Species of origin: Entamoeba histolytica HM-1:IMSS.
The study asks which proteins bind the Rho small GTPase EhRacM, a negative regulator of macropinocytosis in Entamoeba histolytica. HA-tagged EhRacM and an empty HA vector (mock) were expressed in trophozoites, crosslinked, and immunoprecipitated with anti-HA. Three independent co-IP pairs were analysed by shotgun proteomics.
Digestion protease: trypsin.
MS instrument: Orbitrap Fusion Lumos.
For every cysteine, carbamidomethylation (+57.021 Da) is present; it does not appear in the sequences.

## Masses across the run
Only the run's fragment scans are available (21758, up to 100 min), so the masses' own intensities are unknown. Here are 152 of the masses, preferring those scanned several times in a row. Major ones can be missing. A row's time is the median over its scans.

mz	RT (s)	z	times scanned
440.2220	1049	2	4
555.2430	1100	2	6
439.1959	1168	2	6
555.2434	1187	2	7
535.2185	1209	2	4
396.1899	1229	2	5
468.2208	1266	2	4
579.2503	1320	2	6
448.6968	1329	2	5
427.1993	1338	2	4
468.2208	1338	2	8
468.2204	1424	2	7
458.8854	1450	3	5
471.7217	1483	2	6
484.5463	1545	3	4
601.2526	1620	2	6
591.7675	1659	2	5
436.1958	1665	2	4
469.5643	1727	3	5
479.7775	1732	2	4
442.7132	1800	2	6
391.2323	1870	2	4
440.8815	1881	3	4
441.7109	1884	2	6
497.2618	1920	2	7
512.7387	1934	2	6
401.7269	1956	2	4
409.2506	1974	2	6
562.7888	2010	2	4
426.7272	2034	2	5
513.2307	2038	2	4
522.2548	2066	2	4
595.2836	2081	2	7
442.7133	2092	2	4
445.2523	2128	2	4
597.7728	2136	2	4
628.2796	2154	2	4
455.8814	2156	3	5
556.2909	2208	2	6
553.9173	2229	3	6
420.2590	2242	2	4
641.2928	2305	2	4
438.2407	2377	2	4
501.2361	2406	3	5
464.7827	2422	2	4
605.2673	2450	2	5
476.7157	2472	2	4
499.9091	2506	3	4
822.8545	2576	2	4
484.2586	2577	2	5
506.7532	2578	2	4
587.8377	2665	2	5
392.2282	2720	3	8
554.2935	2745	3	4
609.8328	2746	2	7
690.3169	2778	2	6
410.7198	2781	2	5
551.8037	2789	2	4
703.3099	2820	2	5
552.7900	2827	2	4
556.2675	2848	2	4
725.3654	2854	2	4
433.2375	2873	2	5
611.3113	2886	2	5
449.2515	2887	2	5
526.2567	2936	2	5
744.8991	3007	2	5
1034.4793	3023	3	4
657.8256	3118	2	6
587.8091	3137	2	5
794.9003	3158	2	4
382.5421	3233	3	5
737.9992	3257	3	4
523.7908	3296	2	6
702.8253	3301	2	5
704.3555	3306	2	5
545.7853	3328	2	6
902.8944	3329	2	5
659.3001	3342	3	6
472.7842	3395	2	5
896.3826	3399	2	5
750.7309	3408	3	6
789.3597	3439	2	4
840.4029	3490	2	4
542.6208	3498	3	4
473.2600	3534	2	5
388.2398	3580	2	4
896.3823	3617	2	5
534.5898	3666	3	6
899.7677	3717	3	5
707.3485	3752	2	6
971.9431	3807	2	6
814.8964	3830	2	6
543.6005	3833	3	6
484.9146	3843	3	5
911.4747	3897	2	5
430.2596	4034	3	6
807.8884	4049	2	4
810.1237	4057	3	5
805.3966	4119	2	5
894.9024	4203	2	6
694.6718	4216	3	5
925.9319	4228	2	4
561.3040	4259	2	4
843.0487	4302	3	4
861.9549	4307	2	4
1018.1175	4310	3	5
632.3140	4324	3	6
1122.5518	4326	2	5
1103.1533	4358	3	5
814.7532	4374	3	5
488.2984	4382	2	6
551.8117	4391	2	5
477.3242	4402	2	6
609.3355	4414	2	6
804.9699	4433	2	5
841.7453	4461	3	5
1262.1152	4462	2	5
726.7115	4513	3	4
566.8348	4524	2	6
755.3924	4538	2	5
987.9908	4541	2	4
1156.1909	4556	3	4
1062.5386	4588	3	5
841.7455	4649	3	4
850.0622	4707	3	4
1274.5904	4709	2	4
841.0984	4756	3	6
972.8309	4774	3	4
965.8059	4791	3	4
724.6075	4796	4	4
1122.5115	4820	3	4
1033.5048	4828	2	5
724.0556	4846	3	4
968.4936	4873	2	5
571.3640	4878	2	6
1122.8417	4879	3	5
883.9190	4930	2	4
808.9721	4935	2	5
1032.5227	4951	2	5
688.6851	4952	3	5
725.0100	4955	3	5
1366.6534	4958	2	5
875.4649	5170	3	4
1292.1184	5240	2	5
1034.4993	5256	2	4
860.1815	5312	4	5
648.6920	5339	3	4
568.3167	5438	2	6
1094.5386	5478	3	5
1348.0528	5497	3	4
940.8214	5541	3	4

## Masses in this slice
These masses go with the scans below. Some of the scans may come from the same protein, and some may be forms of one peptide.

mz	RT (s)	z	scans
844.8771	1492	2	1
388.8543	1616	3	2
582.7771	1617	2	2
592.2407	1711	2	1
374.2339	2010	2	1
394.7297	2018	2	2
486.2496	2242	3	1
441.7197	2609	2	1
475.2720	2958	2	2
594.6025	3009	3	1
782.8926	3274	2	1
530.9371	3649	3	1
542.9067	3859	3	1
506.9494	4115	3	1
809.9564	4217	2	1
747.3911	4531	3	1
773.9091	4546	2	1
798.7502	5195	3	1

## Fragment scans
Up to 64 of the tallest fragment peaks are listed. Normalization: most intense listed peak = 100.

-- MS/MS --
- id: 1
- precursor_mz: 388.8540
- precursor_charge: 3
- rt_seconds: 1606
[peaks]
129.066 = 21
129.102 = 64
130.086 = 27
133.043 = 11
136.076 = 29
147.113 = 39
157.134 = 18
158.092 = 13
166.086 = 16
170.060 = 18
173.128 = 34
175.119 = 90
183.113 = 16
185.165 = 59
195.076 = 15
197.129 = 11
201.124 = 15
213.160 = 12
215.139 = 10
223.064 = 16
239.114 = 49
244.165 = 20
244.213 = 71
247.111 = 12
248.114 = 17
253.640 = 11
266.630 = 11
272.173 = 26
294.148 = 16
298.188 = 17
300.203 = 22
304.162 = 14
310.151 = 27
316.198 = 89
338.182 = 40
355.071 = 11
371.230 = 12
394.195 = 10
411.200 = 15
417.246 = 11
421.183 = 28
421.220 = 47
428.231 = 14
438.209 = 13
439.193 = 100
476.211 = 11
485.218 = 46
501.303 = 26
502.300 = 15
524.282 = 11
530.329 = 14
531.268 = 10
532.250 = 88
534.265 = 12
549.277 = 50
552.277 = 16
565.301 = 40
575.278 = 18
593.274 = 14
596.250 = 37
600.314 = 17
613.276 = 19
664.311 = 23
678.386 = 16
Proposed sequence: HTAEIQM[+15.9949]YR
Chance of being right: 0.99
Source protein: Uncharacterized protein (EHI_012340, C4LTM7)
Fragment ions: immonium Y at 136.076; y_1-NH3 at 158.092; y_1 at 175.119; b_2 at 239.114; b_3 at 310.151; y_2 at 338.182; a_4 at 411.200; b_4-H2O at 421.183; y_3-CH4SO at 421.220; b_4 at 439.193; y_3 at 485.218; a_5 at 524.282; b_5-H2O at 534.265; y_4-CH4SO at 549.277; b_5 at 552.277; y_4-NH3 at 596.250; y_4 at 613.276

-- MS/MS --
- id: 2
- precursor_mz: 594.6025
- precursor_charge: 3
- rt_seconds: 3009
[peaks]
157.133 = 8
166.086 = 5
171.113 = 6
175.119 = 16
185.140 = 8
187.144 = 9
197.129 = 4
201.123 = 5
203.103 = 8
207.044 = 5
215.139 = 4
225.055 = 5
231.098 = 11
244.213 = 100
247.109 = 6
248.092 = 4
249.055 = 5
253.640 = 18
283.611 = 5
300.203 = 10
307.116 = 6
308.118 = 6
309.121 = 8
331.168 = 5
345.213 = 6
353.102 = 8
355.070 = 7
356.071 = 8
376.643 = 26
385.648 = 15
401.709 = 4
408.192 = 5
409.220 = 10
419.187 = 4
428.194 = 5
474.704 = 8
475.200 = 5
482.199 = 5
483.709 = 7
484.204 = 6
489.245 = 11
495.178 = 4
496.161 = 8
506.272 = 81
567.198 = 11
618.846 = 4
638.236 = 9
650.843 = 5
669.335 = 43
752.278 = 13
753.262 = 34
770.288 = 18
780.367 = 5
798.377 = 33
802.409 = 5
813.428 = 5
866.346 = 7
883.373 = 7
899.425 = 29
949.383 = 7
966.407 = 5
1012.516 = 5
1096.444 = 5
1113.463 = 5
Proposed sequence: QCSHAADITEYPSFR
Chance of being right: 0.99
Source protein: Uncharacterized protein (EHI_012340, C4LTM7)
Fragment ions: y_1 at 175.119; int. IT-CO at 187.144; int. IT-H2O at 197.129; int. TE-CO at 203.103; int. IT at 215.139; int. TE at 231.098; b_4-H2O++ at 248.092; y_4++ at 253.640; b_5-H2O++ at 283.611; b_7-H2O++ at 376.643; b_7++ at 385.648; y_3 at 409.220; b_9-H2O++ at 483.709; b_9-NH3++ at 484.204; y_4-NH3 at 489.245; b_4-H2O at 495.178; b_4-NH3 at 496.161; y_4 at 506.272; b_5-NH3 at 567.198; b_6-NH3 at 638.236; y_5 at 669.335; b_7-H2O at 752.278; b_7-NH3 at 753.262; b_7 at 770.288; y_6-H2O at 780.367; y_6 at 798.377; b_8-NH3 at 866.346; b_8 at 883.373; y_7 at 899.425; b_9-H2O at 966.407; y_8 at 1012.516; b_10-NH3 at 1096.444; b_10 at 1113.463

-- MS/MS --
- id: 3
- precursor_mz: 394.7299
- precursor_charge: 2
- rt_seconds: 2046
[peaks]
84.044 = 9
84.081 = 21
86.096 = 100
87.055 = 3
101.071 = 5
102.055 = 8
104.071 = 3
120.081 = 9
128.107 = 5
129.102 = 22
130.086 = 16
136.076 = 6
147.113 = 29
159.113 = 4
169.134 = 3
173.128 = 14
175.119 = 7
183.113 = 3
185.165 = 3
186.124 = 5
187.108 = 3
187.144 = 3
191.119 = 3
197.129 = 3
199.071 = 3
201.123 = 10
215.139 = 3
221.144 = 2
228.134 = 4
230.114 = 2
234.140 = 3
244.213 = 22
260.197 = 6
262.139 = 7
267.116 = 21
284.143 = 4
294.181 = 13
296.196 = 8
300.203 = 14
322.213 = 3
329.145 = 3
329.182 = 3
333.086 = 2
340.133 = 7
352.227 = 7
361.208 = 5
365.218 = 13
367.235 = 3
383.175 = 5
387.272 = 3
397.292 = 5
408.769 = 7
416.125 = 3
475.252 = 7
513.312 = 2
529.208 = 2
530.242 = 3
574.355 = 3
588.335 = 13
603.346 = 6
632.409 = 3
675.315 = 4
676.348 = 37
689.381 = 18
Proposed sequence: VTLNVDK
Chance of being right: 0.99
Source protein: Uncharacterized protein (EHI_012340, C4LTM7)
Fragment ions: immonium K-NH3 at 84.081; immonium L/I at 86.096; immonium N at 87.055; y_1-H2O at 129.102; y_1-NH3 at 130.086; y_1 at 147.113; a_2 at 173.128; b_2-H2O at 183.113; b_2 at 201.123; y_2 at 262.139; b_3-H2O at 296.196; int. NVD at 329.145; int. TLN at 329.182; y_3 at 361.208; y_4 at 475.252; y_5 at 588.335; y_6 at 689.381

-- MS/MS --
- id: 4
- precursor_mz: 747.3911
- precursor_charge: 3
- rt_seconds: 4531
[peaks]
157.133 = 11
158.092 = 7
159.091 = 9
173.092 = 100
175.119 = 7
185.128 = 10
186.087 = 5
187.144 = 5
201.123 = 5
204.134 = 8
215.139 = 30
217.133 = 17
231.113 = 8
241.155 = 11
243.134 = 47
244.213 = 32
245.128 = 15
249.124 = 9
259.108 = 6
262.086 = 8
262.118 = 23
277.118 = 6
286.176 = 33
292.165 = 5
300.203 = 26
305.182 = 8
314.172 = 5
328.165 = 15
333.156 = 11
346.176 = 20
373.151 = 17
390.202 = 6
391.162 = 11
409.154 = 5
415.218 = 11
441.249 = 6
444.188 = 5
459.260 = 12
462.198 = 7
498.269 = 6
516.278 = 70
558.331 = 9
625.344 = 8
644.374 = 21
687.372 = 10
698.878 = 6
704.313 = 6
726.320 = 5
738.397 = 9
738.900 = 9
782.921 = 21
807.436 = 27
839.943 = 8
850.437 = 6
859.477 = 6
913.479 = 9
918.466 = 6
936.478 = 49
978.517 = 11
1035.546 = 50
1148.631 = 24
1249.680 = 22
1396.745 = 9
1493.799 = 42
Proposed sequence: TALEFNAPFTLVEYKPNTGK
Chance of being right: 0.99
Source protein: Uncharacterized protein (EHI_012340, C4LTM7)
Fragment ions: int. AL-CO at 157.133; int. NA-CO at 158.092; b_2 at 173.092; int. AL at 185.128; int. NA at 186.087; int. TL-CO at 187.144; y_2 at 204.134; int. TL at 215.139; int. PF-CO at 217.133; int. FT-H2O at 231.113; int. LE at 243.134; int. PF at 245.128; int. FT at 249.124; int. EF-H2O at 259.108; int. FN at 262.118; int. EF at 277.118; b_3 at 286.176; int. YK at 292.165; y_3 at 305.182; int. ALE at 314.172; int. PFT-H2O at 328.165; int. FNA at 333.156; int. PFT at 346.176; int. EFN-H2O at 373.151; int. LEF at 390.202; int. EFN at 391.162; b_4 at 415.218; int. KPNT at 441.249; int. PFTL at 459.260; int. EFNA at 462.198; y_5-H2O at 498.269; y_5 at 516.278; int. PFTLV at 558.331; y_11++ at 625.344; y_6 at 644.374; int. PFTLVE at 687.372; y_12++ at 698.878; y_13-H2O++ at 738.397; y_13-H2O++ iso1 at 738.900; y_14++ at 782.921; y_7 at 807.436; y_15++ at 839.943; y_16++ at 913.479; y_8-H2O at 918.466; y_8 at 936.478; y_9 at 1035.546; y_10 at 1148.631; y_11 at 1249.680; y_12 at 1396.745; y_13 at 1493.799

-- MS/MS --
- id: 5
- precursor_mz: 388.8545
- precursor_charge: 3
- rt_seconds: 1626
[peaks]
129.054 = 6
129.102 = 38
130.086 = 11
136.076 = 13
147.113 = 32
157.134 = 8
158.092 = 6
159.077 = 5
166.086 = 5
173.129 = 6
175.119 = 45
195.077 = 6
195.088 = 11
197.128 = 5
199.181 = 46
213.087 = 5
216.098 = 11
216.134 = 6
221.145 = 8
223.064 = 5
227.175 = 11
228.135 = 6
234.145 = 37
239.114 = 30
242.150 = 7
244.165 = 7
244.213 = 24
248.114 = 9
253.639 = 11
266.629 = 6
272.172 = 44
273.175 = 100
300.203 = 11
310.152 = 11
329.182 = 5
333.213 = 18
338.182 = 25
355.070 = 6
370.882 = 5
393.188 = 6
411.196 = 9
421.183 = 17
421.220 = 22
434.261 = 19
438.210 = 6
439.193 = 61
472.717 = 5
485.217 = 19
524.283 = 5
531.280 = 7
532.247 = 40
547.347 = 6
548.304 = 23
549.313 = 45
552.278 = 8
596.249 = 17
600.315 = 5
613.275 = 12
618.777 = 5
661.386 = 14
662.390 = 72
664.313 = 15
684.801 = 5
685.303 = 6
Same precursor as scan 1 and at about the same time. Recurring here: scan 1's b_2, b_3, b_4, b_5, y_1, y_2, y_3 and y_4.
Proposed sequence: HTAEIQM[+15.9949]YR
Chance of being right: 0.99
Source protein: Uncharacterized protein (EHI_012340, C4LTM7)
Fragment ions: immonium Y at 136.076; y_1-NH3 at 158.092; y_1 at 175.119; b_2 at 239.114; b_3 at 310.152; y_2 at 338.182; a_4 at 411.196; b_4-H2O at 421.183; y_3-CH4SO at 421.220; b_4 at 439.193; y_3 at 485.217; a_5 at 524.283; b_5 at 552.278; y_4-NH3 at 596.249; y_4 at 613.275

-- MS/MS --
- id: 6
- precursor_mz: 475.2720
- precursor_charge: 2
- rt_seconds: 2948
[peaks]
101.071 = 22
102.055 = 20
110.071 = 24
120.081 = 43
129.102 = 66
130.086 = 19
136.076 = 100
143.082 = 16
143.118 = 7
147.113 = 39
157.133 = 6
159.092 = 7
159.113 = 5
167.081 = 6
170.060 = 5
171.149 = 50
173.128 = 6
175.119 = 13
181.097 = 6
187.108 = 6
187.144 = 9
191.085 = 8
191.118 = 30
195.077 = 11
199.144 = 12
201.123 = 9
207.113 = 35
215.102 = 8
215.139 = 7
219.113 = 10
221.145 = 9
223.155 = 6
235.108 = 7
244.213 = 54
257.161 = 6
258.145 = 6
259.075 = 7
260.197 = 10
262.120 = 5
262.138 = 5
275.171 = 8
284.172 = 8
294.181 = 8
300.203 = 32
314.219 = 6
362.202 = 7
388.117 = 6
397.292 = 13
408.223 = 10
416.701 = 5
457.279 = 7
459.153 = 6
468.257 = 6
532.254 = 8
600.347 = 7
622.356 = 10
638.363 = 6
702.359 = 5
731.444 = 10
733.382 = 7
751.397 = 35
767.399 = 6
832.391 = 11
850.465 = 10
Proposed sequence: VVETINFK
Chance of being right: 0.99
Source protein: SH3 domain-containing protein (EHI_055350, B1N4I1)
Fragment ions: immonium E at 102.055; immonium F at 120.081; y_1-H2O at 129.102; y_1-NH3 at 130.086; y_1 at 147.113; a_2 at 171.149; b_2 at 199.144; y_2 at 294.181; y_3 at 408.223; y_5 at 622.356; y_6-H2O at 733.382; y_6 at 751.397; y_7 at 850.465

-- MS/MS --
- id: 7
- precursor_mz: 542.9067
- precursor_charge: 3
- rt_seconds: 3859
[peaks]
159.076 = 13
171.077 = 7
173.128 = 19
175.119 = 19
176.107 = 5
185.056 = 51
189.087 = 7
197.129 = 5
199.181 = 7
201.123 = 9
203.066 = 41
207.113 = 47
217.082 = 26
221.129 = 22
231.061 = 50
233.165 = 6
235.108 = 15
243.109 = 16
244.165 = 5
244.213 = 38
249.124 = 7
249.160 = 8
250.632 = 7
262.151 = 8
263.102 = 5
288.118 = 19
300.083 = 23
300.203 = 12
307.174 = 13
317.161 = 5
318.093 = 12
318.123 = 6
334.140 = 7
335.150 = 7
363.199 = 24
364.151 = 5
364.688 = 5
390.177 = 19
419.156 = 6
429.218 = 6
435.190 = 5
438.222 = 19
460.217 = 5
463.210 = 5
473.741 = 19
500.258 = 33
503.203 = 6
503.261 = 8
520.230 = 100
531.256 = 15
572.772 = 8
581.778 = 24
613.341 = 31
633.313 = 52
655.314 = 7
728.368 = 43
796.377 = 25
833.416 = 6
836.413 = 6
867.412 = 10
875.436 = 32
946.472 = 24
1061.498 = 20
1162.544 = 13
Proposed sequence: DDSFTDAFDLHTSR
Chance of being right: 0.99
Source protein: Uncharacterized protein (EHI_012340, C4LTM7)
Fragment ions: int. TS-H2O at 171.077; y_1 at 175.119; int. TS at 189.087; a_2 at 203.066; int. SF-CO at 207.113; int. TD at 217.082; int. FT-CO at 221.129; b_2 at 231.061; int. SF at 235.108; int. FT at 249.124; y_4++ at 250.632; y_2 at 262.151; int. FD at 263.102; int. TDA at 288.118; b_3-H2O at 300.083; y_5++ at 307.174; b_3 at 318.093; int. DAF at 334.140; y_3 at 363.199; int. FTD at 364.151; y_6++ at 364.688; y_7-H2O++ at 429.218; int. FTDA at 435.190; y_7++ at 438.222; y_8++ at 473.741; y_4 at 500.258; y_9++ at 531.256; y_10-H2O++ at 572.772; y_10++ at 581.778; y_5 at 613.341; y_11++ at 655.314; y_6 at 728.368; y_7 at 875.436; y_8 at 946.472; y_9 at 1061.498; y_10 at 1162.544
Apparently also in the isolation window: NQFISTAAYLGQCR (3+), giving b_2 at 243.109; y_2 at 335.150; b_3 at 390.177; y_3 at 463.210; b_4 at 503.261; y_4 at 520.230; y_5 at 633.313; y_6 at 796.377; b_8 at 833.416; y_7 at 867.412

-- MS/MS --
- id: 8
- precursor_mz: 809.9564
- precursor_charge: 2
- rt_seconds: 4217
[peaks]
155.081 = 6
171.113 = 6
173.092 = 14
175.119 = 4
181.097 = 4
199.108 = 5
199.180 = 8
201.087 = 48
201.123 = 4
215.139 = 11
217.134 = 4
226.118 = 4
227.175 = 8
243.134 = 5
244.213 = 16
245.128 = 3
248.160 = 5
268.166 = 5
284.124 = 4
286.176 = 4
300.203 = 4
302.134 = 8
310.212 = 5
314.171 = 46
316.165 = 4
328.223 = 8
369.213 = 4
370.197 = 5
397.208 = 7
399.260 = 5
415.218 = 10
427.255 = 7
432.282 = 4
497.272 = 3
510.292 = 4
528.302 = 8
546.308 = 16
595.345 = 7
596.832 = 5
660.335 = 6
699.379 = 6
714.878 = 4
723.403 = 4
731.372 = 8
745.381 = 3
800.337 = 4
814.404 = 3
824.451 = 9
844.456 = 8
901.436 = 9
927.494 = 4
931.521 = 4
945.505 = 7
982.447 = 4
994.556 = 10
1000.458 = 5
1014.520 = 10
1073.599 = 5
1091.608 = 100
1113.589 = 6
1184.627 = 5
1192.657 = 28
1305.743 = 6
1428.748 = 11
Proposed sequence: AELLTPGLTQYALTK
Chance of being right: 0.99
Source protein: Uncharacterized protein (EHI_012340, C4LTM7)
Fragment ions: int. PG at 155.081; int. GL at 171.113; a_2 at 173.092; int. TP-H2O at 181.097; int. TP at 199.108; int. LL-CO at 199.180; b_2 at 201.087; int. LT at 215.139; int. LL at 227.175; int. EL at 243.134; y_2 at 248.160; int. PGL at 268.166; a_3 at 286.176; int. LLT-H2O at 310.212; b_3 at 314.171; int. LLT at 328.223; int. LTPG at 369.213; a_4 at 399.260; b_4 at 427.255; y_4 at 432.282; int. PGLTQ at 497.272; b_5-H2O at 510.292; b_5 at 528.302; y_10++ at 546.308; y_5 at 595.345; y_11++ at 596.832; int. PGLTQY at 660.335; y_6 at 723.403; y_7 at 824.451; y_9 at 994.556; y_10-H2O at 1073.599; y_10 at 1091.608; y_11 at 1192.657; y_12 at 1305.743

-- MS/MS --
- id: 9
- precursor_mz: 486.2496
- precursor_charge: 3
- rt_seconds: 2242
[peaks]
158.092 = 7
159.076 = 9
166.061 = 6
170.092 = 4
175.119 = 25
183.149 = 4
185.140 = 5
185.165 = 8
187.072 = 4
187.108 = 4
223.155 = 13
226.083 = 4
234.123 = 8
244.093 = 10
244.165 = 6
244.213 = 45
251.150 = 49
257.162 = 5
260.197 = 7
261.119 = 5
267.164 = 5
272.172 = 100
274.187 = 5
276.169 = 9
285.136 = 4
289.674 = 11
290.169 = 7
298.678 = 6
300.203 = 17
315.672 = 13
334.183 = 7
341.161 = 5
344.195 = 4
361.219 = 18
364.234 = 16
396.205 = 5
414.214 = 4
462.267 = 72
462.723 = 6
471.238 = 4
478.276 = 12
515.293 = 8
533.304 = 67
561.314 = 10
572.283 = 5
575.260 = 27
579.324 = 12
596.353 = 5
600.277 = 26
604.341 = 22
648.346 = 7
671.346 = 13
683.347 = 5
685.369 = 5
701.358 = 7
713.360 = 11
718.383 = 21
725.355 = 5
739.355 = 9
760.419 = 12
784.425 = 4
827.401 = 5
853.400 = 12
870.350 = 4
Proposed sequence: LHINTCNAATSVR
Chance of being right: 0.99
Source protein: Uncharacterized protein (EHI_012340, C4LTM7)
Fragment ions: y_1-NH3 at 158.092; y_1 at 175.119; int. SV at 187.108; a_2 at 223.155; b_2 at 251.150; y_2-NH3 at 257.162; y_2 at 274.187; b_5++ at 290.169; y_3-NH3 at 344.195; y_3 at 361.219; b_3 at 364.234; y_4 at 462.267; b_8++ at 462.723; b_4 at 478.276; y_5-H2O at 515.293; y_5 at 533.304; b_5-H2O at 561.314; b_5 at 579.324; y_6 at 604.341; y_7-NH3 at 701.358; y_7 at 718.383; b_6 at 739.355; b_7 at 853.400
Apparently also in the isolation window: HLYGEINQ (2+), giving y_2 at 261.119; b_3 at 414.214; b_4 at 471.238; b_5 at 600.277; b_6 at 713.360; b_7 at 827.401

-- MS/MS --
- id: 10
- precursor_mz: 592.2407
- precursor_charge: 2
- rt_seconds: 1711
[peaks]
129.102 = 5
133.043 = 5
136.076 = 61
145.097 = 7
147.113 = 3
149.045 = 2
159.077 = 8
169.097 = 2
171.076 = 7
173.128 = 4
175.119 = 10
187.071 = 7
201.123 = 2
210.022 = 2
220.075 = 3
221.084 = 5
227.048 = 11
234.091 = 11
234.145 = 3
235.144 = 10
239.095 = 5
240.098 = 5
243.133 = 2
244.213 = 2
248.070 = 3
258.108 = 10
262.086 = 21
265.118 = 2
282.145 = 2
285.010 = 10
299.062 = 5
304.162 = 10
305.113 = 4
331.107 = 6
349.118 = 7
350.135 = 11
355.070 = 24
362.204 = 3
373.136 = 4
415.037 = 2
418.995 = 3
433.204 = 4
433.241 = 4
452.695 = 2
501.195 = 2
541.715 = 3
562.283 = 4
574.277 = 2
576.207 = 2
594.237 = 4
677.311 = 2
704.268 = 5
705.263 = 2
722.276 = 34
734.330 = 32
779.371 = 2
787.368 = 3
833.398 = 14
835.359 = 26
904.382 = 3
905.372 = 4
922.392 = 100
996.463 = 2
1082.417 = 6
Proposed sequence: TCSLECEER
Chance of being right: 0.99
Source protein: Uncharacterized protein (EHI_012340, C4LTM7)
Fragment ions: immonium C(cam) at 133.043; int. SL-CO at 173.128; y_1 at 175.119; int. SL at 201.123; int. CS-CO at 220.075; a_2 at 234.091; int. LE at 243.133; int. CS at 248.070; b_2 at 262.086; y_2 at 304.162; b_3-H2O at 331.107; b_3 at 349.118; y_3 at 433.204; y_7-H2O++ at 452.695; y_8++ at 541.715; y_4-NH3 at 576.207; y_5-H2O at 704.268; y_5 at 722.276; y_6 at 835.359; y_7-H2O at 904.382; y_7-NH3 at 905.372; y_7 at 922.392; y_8 at 1082.417
Apparently also in the isolation window: DAYVGDEAQSK (2+), giving y_1 at 147.113; b_2 at 187.071; y_2 at 234.145; b_3 at 350.135; y_3 at 362.204; y_4 at 433.241; y_5 at 562.283; y_6 at 677.311; y_7 at 734.330; y_8 at 833.398; y_9 at 996.463

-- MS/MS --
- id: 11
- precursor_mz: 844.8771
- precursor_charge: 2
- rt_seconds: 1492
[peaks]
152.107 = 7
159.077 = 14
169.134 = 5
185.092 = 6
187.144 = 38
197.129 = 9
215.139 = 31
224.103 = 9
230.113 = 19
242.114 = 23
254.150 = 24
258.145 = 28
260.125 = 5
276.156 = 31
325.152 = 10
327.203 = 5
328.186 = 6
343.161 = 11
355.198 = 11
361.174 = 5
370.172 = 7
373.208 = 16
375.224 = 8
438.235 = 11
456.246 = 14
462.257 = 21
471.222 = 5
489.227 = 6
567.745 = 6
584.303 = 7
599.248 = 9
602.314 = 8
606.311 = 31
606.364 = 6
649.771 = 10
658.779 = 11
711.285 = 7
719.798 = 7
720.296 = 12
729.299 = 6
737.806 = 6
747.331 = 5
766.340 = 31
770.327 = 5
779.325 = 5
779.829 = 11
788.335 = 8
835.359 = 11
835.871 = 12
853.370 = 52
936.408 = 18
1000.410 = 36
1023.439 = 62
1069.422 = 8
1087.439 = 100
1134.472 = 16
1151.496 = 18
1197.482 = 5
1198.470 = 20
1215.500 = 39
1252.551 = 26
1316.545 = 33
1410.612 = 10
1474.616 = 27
Proposed sequence: LTGTTQSM[+15.9949]SCGSSVEK
Chance of being right: 0.99
Source protein: Uncharacterized protein (EHI_012340, C4LTM7)
Fragment ions: int. TG at 159.077; a_2 at 187.144; b_2-H2O at 197.129; b_2 at 215.139; int. TQ at 230.113; int. TGT-H2O at 242.114; b_3-H2O at 254.150; y_2-H2O at 258.145; int. TGT at 260.125; y_2 at 276.156; b_4-H2O at 355.198; int. TGTT at 361.174; b_4 at 373.208; y_3 at 375.224; b_5-H2O at 456.246; y_4 at 462.257; b_6-H2O at 584.303; y_11-H2O++ at 599.248; b_6 at 602.314; y_6 at 606.311; y_12-H2O++ at 649.771; y_12++ at 658.779; y_14-NH3++ at 729.299; y_14++ at 737.806; y_7 at 766.340; y_15-H2O++ at 779.325; y_15-NH3++ at 779.829; y_15++ at 788.335; y_8-H2O at 835.359; parent-H2O++ at 835.871; y_8 at 853.370; y_9-CH4SO at 936.408; y_9 at 1000.410; y_10-CH4SO at 1023.439; y_10-H2O at 1069.422; y_10 at 1087.439; y_11-CH4SO at 1151.496; y_11-H2O at 1197.482; y_11-NH3 at 1198.470; y_11 at 1215.500; y_12-CH4SO at 1252.551; y_12 at 1316.545; y_14-CH4SO at 1410.612; y_14 at 1474.616

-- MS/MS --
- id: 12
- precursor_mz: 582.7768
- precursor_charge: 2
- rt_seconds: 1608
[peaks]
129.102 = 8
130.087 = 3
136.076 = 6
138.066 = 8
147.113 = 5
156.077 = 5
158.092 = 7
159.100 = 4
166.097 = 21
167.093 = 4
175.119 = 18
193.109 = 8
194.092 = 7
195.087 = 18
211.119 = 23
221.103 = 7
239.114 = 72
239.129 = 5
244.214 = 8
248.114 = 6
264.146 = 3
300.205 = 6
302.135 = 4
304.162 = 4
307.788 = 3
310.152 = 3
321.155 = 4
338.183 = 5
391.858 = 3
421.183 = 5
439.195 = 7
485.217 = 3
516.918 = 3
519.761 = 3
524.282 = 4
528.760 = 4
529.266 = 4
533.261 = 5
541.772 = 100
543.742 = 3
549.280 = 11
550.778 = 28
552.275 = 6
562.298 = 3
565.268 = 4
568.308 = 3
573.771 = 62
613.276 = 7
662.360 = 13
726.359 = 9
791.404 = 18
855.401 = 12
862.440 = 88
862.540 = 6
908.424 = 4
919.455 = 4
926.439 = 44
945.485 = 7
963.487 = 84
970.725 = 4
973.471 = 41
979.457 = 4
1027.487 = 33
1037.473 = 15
Same neutral mass as scan 1, in a different charge state and at about the same time. The peaks in common include scan 1's b_2, b_3, b_4, b_5, y_1, y_2, y_3 and y_4.
Proposed sequence: HTAEIQM[+15.9949]YR
Chance of being right: 0.99
Source protein: Uncharacterized protein (EHI_012340, C4LTM7)
Fragment ions: immonium Y at 136.076; y_1-NH3 at 158.092; y_1 at 175.119; a_2 at 211.119; b_2-H2O at 221.103; b_2 at 239.114; int. TAE at 302.135; b_3 at 310.152; y_2-NH3 at 321.155; y_2 at 338.183; b_4-H2O at 421.183; b_4 at 439.195; y_3 at 485.217; a_5 at 524.282; y_4-CH4SO at 549.280; parent-CH4SO++ at 550.778; b_5 at 552.275; parent-H2O++ at 573.771; y_4 at 613.276; y_5-CH4SO at 662.360; y_5 at 726.359; y_6-CH4SO at 791.404; y_6 at 855.401; y_7-CH4SO at 862.440; y_7-H2O at 908.424; y_7 at 926.439; y_8-CH4SO at 963.487; y_8 at 1027.487

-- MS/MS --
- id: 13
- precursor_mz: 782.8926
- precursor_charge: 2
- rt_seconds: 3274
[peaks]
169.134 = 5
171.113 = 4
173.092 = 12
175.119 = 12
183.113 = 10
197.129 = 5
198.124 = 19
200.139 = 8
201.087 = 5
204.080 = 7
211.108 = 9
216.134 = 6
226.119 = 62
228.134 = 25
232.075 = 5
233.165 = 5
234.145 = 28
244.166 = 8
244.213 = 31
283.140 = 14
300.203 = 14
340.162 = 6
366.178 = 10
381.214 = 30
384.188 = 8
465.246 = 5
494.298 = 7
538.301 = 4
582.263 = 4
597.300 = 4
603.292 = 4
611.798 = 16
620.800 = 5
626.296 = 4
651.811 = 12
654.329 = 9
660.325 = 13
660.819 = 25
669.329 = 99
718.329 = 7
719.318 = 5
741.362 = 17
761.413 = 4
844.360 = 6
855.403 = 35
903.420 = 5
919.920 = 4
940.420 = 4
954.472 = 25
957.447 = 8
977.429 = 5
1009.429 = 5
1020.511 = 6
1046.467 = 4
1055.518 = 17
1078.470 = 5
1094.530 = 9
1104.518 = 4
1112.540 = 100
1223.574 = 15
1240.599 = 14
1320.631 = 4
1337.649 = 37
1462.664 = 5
Proposed sequence: INPQGTVNSCIFSK
Chance of being right: 0.99
Source protein: Uncharacterized protein (EHI_012340, C4LTM7)
Fragment ions: int. PQ-CO at 198.124; a_2 at 200.139; b_2-NH3 at 211.108; y_2-H2O at 216.134; int. PQ at 226.119; b_2 at 228.134; y_2 at 234.145; int. PQG at 283.140; int. NPQ at 340.162; y_3 at 381.214; int. PQGT at 384.188; y_4 at 494.298; int. PQGTVN at 597.300; y_11-H2O++ at 611.798; y_11++ at 620.800; y_5 at 654.329; y_12-H2O++ at 660.325; y_12-NH3++ at 660.819; y_12++ at 669.329; y_6 at 741.362; y_7 at 855.403; y_8 at 954.472; y_9 at 1055.518; y_10-H2O at 1094.530; y_10 at 1112.540; y_11-NH3 at 1223.574; y_11 at 1240.599; y_12-NH3 at 1320.631; y_12 at 1337.649

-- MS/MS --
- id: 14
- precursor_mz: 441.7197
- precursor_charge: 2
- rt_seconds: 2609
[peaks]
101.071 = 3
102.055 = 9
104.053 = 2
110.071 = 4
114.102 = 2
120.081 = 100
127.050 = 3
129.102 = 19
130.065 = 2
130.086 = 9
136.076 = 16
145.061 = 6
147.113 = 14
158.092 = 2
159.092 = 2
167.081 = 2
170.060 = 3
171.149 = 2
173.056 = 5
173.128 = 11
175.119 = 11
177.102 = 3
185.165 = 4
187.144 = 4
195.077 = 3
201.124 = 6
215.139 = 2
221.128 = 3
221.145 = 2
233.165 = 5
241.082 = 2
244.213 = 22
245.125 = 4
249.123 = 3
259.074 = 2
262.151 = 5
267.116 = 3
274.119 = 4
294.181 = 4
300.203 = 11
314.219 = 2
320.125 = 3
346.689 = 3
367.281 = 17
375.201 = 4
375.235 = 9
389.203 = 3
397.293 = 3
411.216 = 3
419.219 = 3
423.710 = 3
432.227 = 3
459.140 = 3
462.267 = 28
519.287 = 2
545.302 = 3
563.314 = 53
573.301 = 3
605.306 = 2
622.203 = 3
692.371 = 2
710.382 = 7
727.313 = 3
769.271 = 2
Proposed sequence: DGFTSLSR
Chance of being right: 0.99
Source protein: SH3 domain-containing protein (EHI_055350, B1N4I1)
Fragment ions: immonium F at 120.081; a_2 at 145.061; y_1-NH3 at 158.092; b_2 at 173.056; int. SL-CO at 173.128; y_1 at 175.119; int. SL at 201.124; int. FT-CO at 221.128; y_2-NH3 at 245.125; int. FT at 249.123; y_2 at 262.151; b_3 at 320.125; y_6-H2O++ at 346.689; y_7-H2O++ at 375.201; y_3 at 375.235; int. TSLS at 389.203; y_4 at 462.267; y_5-H2O at 545.302; y_5 at 563.314; y_6-H2O at 692.371; y_6 at 710.382

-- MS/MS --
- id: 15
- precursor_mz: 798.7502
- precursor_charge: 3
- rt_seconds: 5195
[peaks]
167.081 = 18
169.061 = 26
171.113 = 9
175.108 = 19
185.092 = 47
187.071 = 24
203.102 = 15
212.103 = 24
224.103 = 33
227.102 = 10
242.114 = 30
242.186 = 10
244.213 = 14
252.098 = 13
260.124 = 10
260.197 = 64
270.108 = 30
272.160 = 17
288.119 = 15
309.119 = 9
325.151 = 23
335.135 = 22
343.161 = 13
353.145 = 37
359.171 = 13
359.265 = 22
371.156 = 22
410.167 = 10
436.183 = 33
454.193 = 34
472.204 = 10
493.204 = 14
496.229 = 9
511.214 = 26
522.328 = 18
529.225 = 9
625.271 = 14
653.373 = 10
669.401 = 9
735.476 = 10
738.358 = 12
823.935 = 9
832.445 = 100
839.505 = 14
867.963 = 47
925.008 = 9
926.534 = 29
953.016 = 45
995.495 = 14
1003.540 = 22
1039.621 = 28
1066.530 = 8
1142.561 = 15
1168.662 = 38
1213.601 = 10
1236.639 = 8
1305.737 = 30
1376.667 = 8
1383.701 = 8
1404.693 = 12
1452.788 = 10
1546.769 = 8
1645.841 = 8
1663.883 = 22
Proposed sequence: EGTTTGLAPNFHELSGLFYVLK
Chance of being right: 0.99
Source protein: Uncharacterized protein (EHI_012340, C4LTM7)
Fragment ions: b_2-H2O at 169.061; int. GL at 171.113; int. TT-CO at 175.108; int. TT-H2O at 185.092; b_2 at 187.071; int. TT at 203.102; int. PN at 212.103; y_2-H2O at 242.186; a_3 at 260.124; y_2 at 260.197; b_3-H2O at 270.108; int. TGL at 272.160; b_3 at 288.119; int. PNF at 359.171; y_3 at 359.265; b_4-H2O at 371.156; b_5-H2O at 472.204; int. PNFH at 496.229; y_4 at 522.328; b_6-H2O at 529.225; int. PNFHE at 625.271; y_5 at 669.401; int. PNFHEL at 738.358; y_14-NH3++ at 823.935; y_14++ at 832.445; y_7 at 839.505; y_15++ at 867.963; y_8 at 926.534; y_17++ at 953.016; y_18++ at 1003.540; y_9 at 1039.621; y_10 at 1168.662; y_12 at 1452.788; y_14 at 1663.883

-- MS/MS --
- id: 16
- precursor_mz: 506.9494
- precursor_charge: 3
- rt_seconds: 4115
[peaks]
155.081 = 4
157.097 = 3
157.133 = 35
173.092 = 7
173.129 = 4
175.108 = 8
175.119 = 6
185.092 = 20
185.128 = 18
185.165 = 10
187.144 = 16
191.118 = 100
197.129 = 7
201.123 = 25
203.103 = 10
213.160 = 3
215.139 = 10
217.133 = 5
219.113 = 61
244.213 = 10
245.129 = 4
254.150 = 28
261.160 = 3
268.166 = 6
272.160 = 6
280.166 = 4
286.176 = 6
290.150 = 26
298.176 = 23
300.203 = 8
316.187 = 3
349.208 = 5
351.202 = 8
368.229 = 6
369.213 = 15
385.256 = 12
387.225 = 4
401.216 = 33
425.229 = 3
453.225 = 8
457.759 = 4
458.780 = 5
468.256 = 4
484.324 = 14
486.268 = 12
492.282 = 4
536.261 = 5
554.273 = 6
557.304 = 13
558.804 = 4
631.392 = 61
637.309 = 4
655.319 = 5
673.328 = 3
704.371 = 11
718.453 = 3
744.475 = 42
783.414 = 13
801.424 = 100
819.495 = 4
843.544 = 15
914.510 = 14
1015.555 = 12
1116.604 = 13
Proposed sequence: AFAITTLPFAHTTK
Chance of being right: 0.99
Source protein: Uncharacterized protein (EHI_012340, C4LTM7)
Fragment ions: int. AI-CO at 157.133; y_3++ at 175.108; int. TT-H2O at 185.092; int. AI at 185.128; int. IT-CO at 187.144; a_2 at 191.118; int. IT-H2O at 197.129; int. TT at 203.103; int. IT at 215.139; int. PF-CO at 217.133; b_2 at 219.113; int. PF at 245.129; int. AIT-H2O at 268.166; int. AIT at 286.176; b_3 at 290.150; int. ITT-H2O at 298.176; int. ITT at 316.187; y_3 at 349.208; int. AITT at 387.225; y_7++ at 401.216; int. PFAH at 453.225; y_8++ at 457.759; y_4-H2O at 468.256; y_4 at 486.268; int. PFAHT at 554.273; y_5 at 557.304; y_10++ at 558.804; int. PFAHTT at 655.319; y_6 at 704.371; y_7-H2O at 783.414; y_7 at 801.424; y_8 at 914.510; y_9 at 1015.555; y_10 at 1116.604

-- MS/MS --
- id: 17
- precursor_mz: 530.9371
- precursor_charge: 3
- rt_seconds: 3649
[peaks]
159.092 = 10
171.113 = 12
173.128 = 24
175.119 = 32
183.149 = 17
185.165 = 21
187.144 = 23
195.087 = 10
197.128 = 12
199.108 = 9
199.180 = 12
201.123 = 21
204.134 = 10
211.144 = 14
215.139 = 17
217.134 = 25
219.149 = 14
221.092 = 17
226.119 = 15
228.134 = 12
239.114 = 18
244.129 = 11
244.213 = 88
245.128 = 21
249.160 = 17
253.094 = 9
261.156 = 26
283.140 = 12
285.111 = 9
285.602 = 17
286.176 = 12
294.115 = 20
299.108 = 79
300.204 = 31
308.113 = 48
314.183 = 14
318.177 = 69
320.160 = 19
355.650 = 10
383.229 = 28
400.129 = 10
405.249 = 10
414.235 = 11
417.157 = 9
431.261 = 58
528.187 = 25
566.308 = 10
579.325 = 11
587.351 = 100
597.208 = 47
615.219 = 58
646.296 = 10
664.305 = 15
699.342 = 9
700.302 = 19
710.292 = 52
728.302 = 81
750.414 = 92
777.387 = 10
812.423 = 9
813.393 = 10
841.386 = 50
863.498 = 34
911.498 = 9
Proposed sequence: HDM[+15.9949]QSLLYGVIGNK
Chance of being right: 0.99
Source protein: Uncharacterized protein (EHI_012340, C4LTM7)
Fragment ions: int. IG at 171.113; int. SL-CO at 173.128; int. SL at 201.123; int. YG at 221.092; y_2-NH3 at 244.129; b_2 at 253.094; y_2 at 261.156; b_5-H2O++ at 299.108; b_5++ at 308.113; y_3 at 318.177; int. YGV at 320.160; b_6-H2O++ at 355.650; b_3 at 400.129; y_4-NH3 at 414.235; y_4 at 431.261; b_4 at 528.187; y_6 at 587.351; b_5-H2O at 597.208; b_5 at 615.219; b_6-CH4SO at 664.305; b_6-H2O at 710.292; b_6 at 728.302; y_7 at 750.414; b_7-CH4SO at 777.387; a_7 at 813.393; b_7 at 841.386; y_8 at 863.498

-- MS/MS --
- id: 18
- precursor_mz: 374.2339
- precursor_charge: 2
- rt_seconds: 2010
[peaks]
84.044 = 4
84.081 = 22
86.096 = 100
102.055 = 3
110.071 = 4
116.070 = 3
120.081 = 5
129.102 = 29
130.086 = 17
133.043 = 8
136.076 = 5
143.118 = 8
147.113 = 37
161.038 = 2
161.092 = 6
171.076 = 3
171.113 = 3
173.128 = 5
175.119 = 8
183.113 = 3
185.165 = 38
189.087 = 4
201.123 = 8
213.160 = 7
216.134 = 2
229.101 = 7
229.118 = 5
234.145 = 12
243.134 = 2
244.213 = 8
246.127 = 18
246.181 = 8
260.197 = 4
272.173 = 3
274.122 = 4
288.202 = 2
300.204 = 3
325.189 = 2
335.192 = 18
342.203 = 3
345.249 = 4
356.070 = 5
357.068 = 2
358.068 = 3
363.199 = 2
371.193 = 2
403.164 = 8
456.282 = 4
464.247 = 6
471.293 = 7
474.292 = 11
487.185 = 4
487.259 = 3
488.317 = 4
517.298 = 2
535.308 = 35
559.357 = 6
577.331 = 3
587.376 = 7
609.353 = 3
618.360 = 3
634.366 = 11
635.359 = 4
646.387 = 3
Proposed sequence: LVSITSK
Chance of being right: 0.98
Source protein: Uncharacterized protein (EHI_012340, C4LTM7)
Fragment ions: immonium K-NH3 at 84.081; immonium L/I at 86.096; y_1-H2O at 129.102; y_1-NH3 at 130.086; y_1 at 147.113; int. TS-CO at 161.092; int. TS-H2O at 171.076; int. SI-CO at 173.128; int. SI-H2O at 183.113; a_2 at 185.165; int. TS at 189.087; int. SI at 201.123; b_2 at 213.160; y_2-H2O at 216.134; y_2 at 234.145; y_3 at 335.192; y_5-H2O at 517.298; y_5 at 535.308

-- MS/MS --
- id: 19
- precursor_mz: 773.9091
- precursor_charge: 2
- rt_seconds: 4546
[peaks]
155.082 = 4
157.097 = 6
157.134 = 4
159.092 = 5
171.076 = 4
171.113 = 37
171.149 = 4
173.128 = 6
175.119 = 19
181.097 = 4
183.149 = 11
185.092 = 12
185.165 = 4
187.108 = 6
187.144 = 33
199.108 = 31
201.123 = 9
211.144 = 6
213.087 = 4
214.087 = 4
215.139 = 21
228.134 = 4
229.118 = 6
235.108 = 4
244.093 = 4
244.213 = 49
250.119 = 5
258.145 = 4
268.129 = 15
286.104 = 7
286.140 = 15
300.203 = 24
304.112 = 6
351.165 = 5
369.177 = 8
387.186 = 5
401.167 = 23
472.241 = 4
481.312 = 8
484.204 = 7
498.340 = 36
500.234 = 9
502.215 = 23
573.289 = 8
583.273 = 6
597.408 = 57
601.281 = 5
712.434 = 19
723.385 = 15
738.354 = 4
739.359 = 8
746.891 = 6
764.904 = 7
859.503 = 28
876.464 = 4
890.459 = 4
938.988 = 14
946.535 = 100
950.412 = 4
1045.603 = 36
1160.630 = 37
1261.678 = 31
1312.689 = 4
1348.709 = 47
Proposed sequence: TPSTDVSFDVPLLR
Chance of being right: 0.99
Source protein: SH3 domain-containing protein (EHI_055350, B1N4I1)
Fragment ions: int. PS-CO at 157.097; a_2 at 171.113; y_1 at 175.119; b_2-H2O at 181.097; int. PL-CO at 183.149; int. PS at 185.092; int. VS at 187.108; b_2 at 199.108; int. PL at 211.144; int. SF at 235.108; a_3 at 258.145; b_3-H2O at 268.129; int. STD-H2O at 286.104; b_3 at 286.140; int. STD at 304.112; b_4-H2O at 369.177; b_4 at 387.186; int. PSTD at 401.167; y_4-NH3 at 481.312; b_5-H2O at 484.204; y_4 at 498.340; int. PSTDV at 500.234; b_5 at 502.215; a_6 at 573.289; b_6-H2O at 583.273; y_5 at 597.408; b_6 at 601.281; y_6 at 712.434; y_13++ at 723.385; parent-H2O++ at 764.904; y_7 at 859.503; y_8 at 946.535; b_9 at 950.412; y_9 at 1045.603; y_10 at 1160.630; y_11 at 1261.678; y_12 at 1348.709

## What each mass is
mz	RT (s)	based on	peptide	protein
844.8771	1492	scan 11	LTGTTQSM[+15.9949]SCGSSVEK	Uncharacterized protein (C4LTM7)
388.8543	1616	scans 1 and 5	HTAEIQM[+15.9949]YR	Uncharacterized protein (C4LTM7)
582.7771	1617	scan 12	HTAEIQM[+15.9949]YR	Uncharacterized protein (C4LTM7)
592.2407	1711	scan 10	TCSLECEER	Uncharacterized protein (C4LTM7)
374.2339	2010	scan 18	LVSITSK	Uncharacterized protein (C4LTM7)
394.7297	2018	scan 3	VTLNVDK	Uncharacterized protein (C4LTM7)
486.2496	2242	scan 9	LHINTCNAATSVR	Uncharacterized protein (C4LTM7)
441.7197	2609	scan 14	DGFTSLSR	SH3 domain-containing protein (B1N4I1)
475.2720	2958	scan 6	VVETINFK	SH3 domain-containing protein (B1N4I1)
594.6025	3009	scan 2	QCSHAADITEYPSFR	Uncharacterized protein (C4LTM7)
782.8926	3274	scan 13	INPQGTVNSCIFSK	Uncharacterized protein (C4LTM7)
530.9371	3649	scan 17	HDM[+15.9949]QSLLYGVIGNK	Uncharacterized protein (C4LTM7)
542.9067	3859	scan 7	DDSFTDAFDLHTSR	Uncharacterized protein (C4LTM7)
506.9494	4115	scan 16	AFAITTLPFAHTTK	Uncharacterized protein (C4LTM7)
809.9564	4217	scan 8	AELLTPGLTQYALTK	Uncharacterized protein (C4LTM7)
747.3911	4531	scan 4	TALEFNAPFTLVEYKPNTGK	Uncharacterized protein (C4LTM7)
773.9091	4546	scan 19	TPSTDVSFDVPLLR	SH3 domain-containing protein (B1N4I1)
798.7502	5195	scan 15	EGTTTGLAPNFHELSGLFYVLK	Uncharacterized protein (C4LTM7)

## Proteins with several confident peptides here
- Scans 1, 2, 3, 4, 5, 7, 8, 9, 10, 11, 12, 13, 15, 16, 17 and 18: 14 peptides of Uncharacterized protein (EHI_012340, C4LTM7). These scans cover residues 153-189, 280-309, 390-431, 474-491, 536-555, 673-687, 702-715 and 737-749 of its 883 residues.
- Scans 6, 14 and 19: 3 peptides of SH3 domain-containing protein (EHI_055350, B1N4I1). These scans cover residues 7-20, 60-67 and 113-120 of its 208 residues.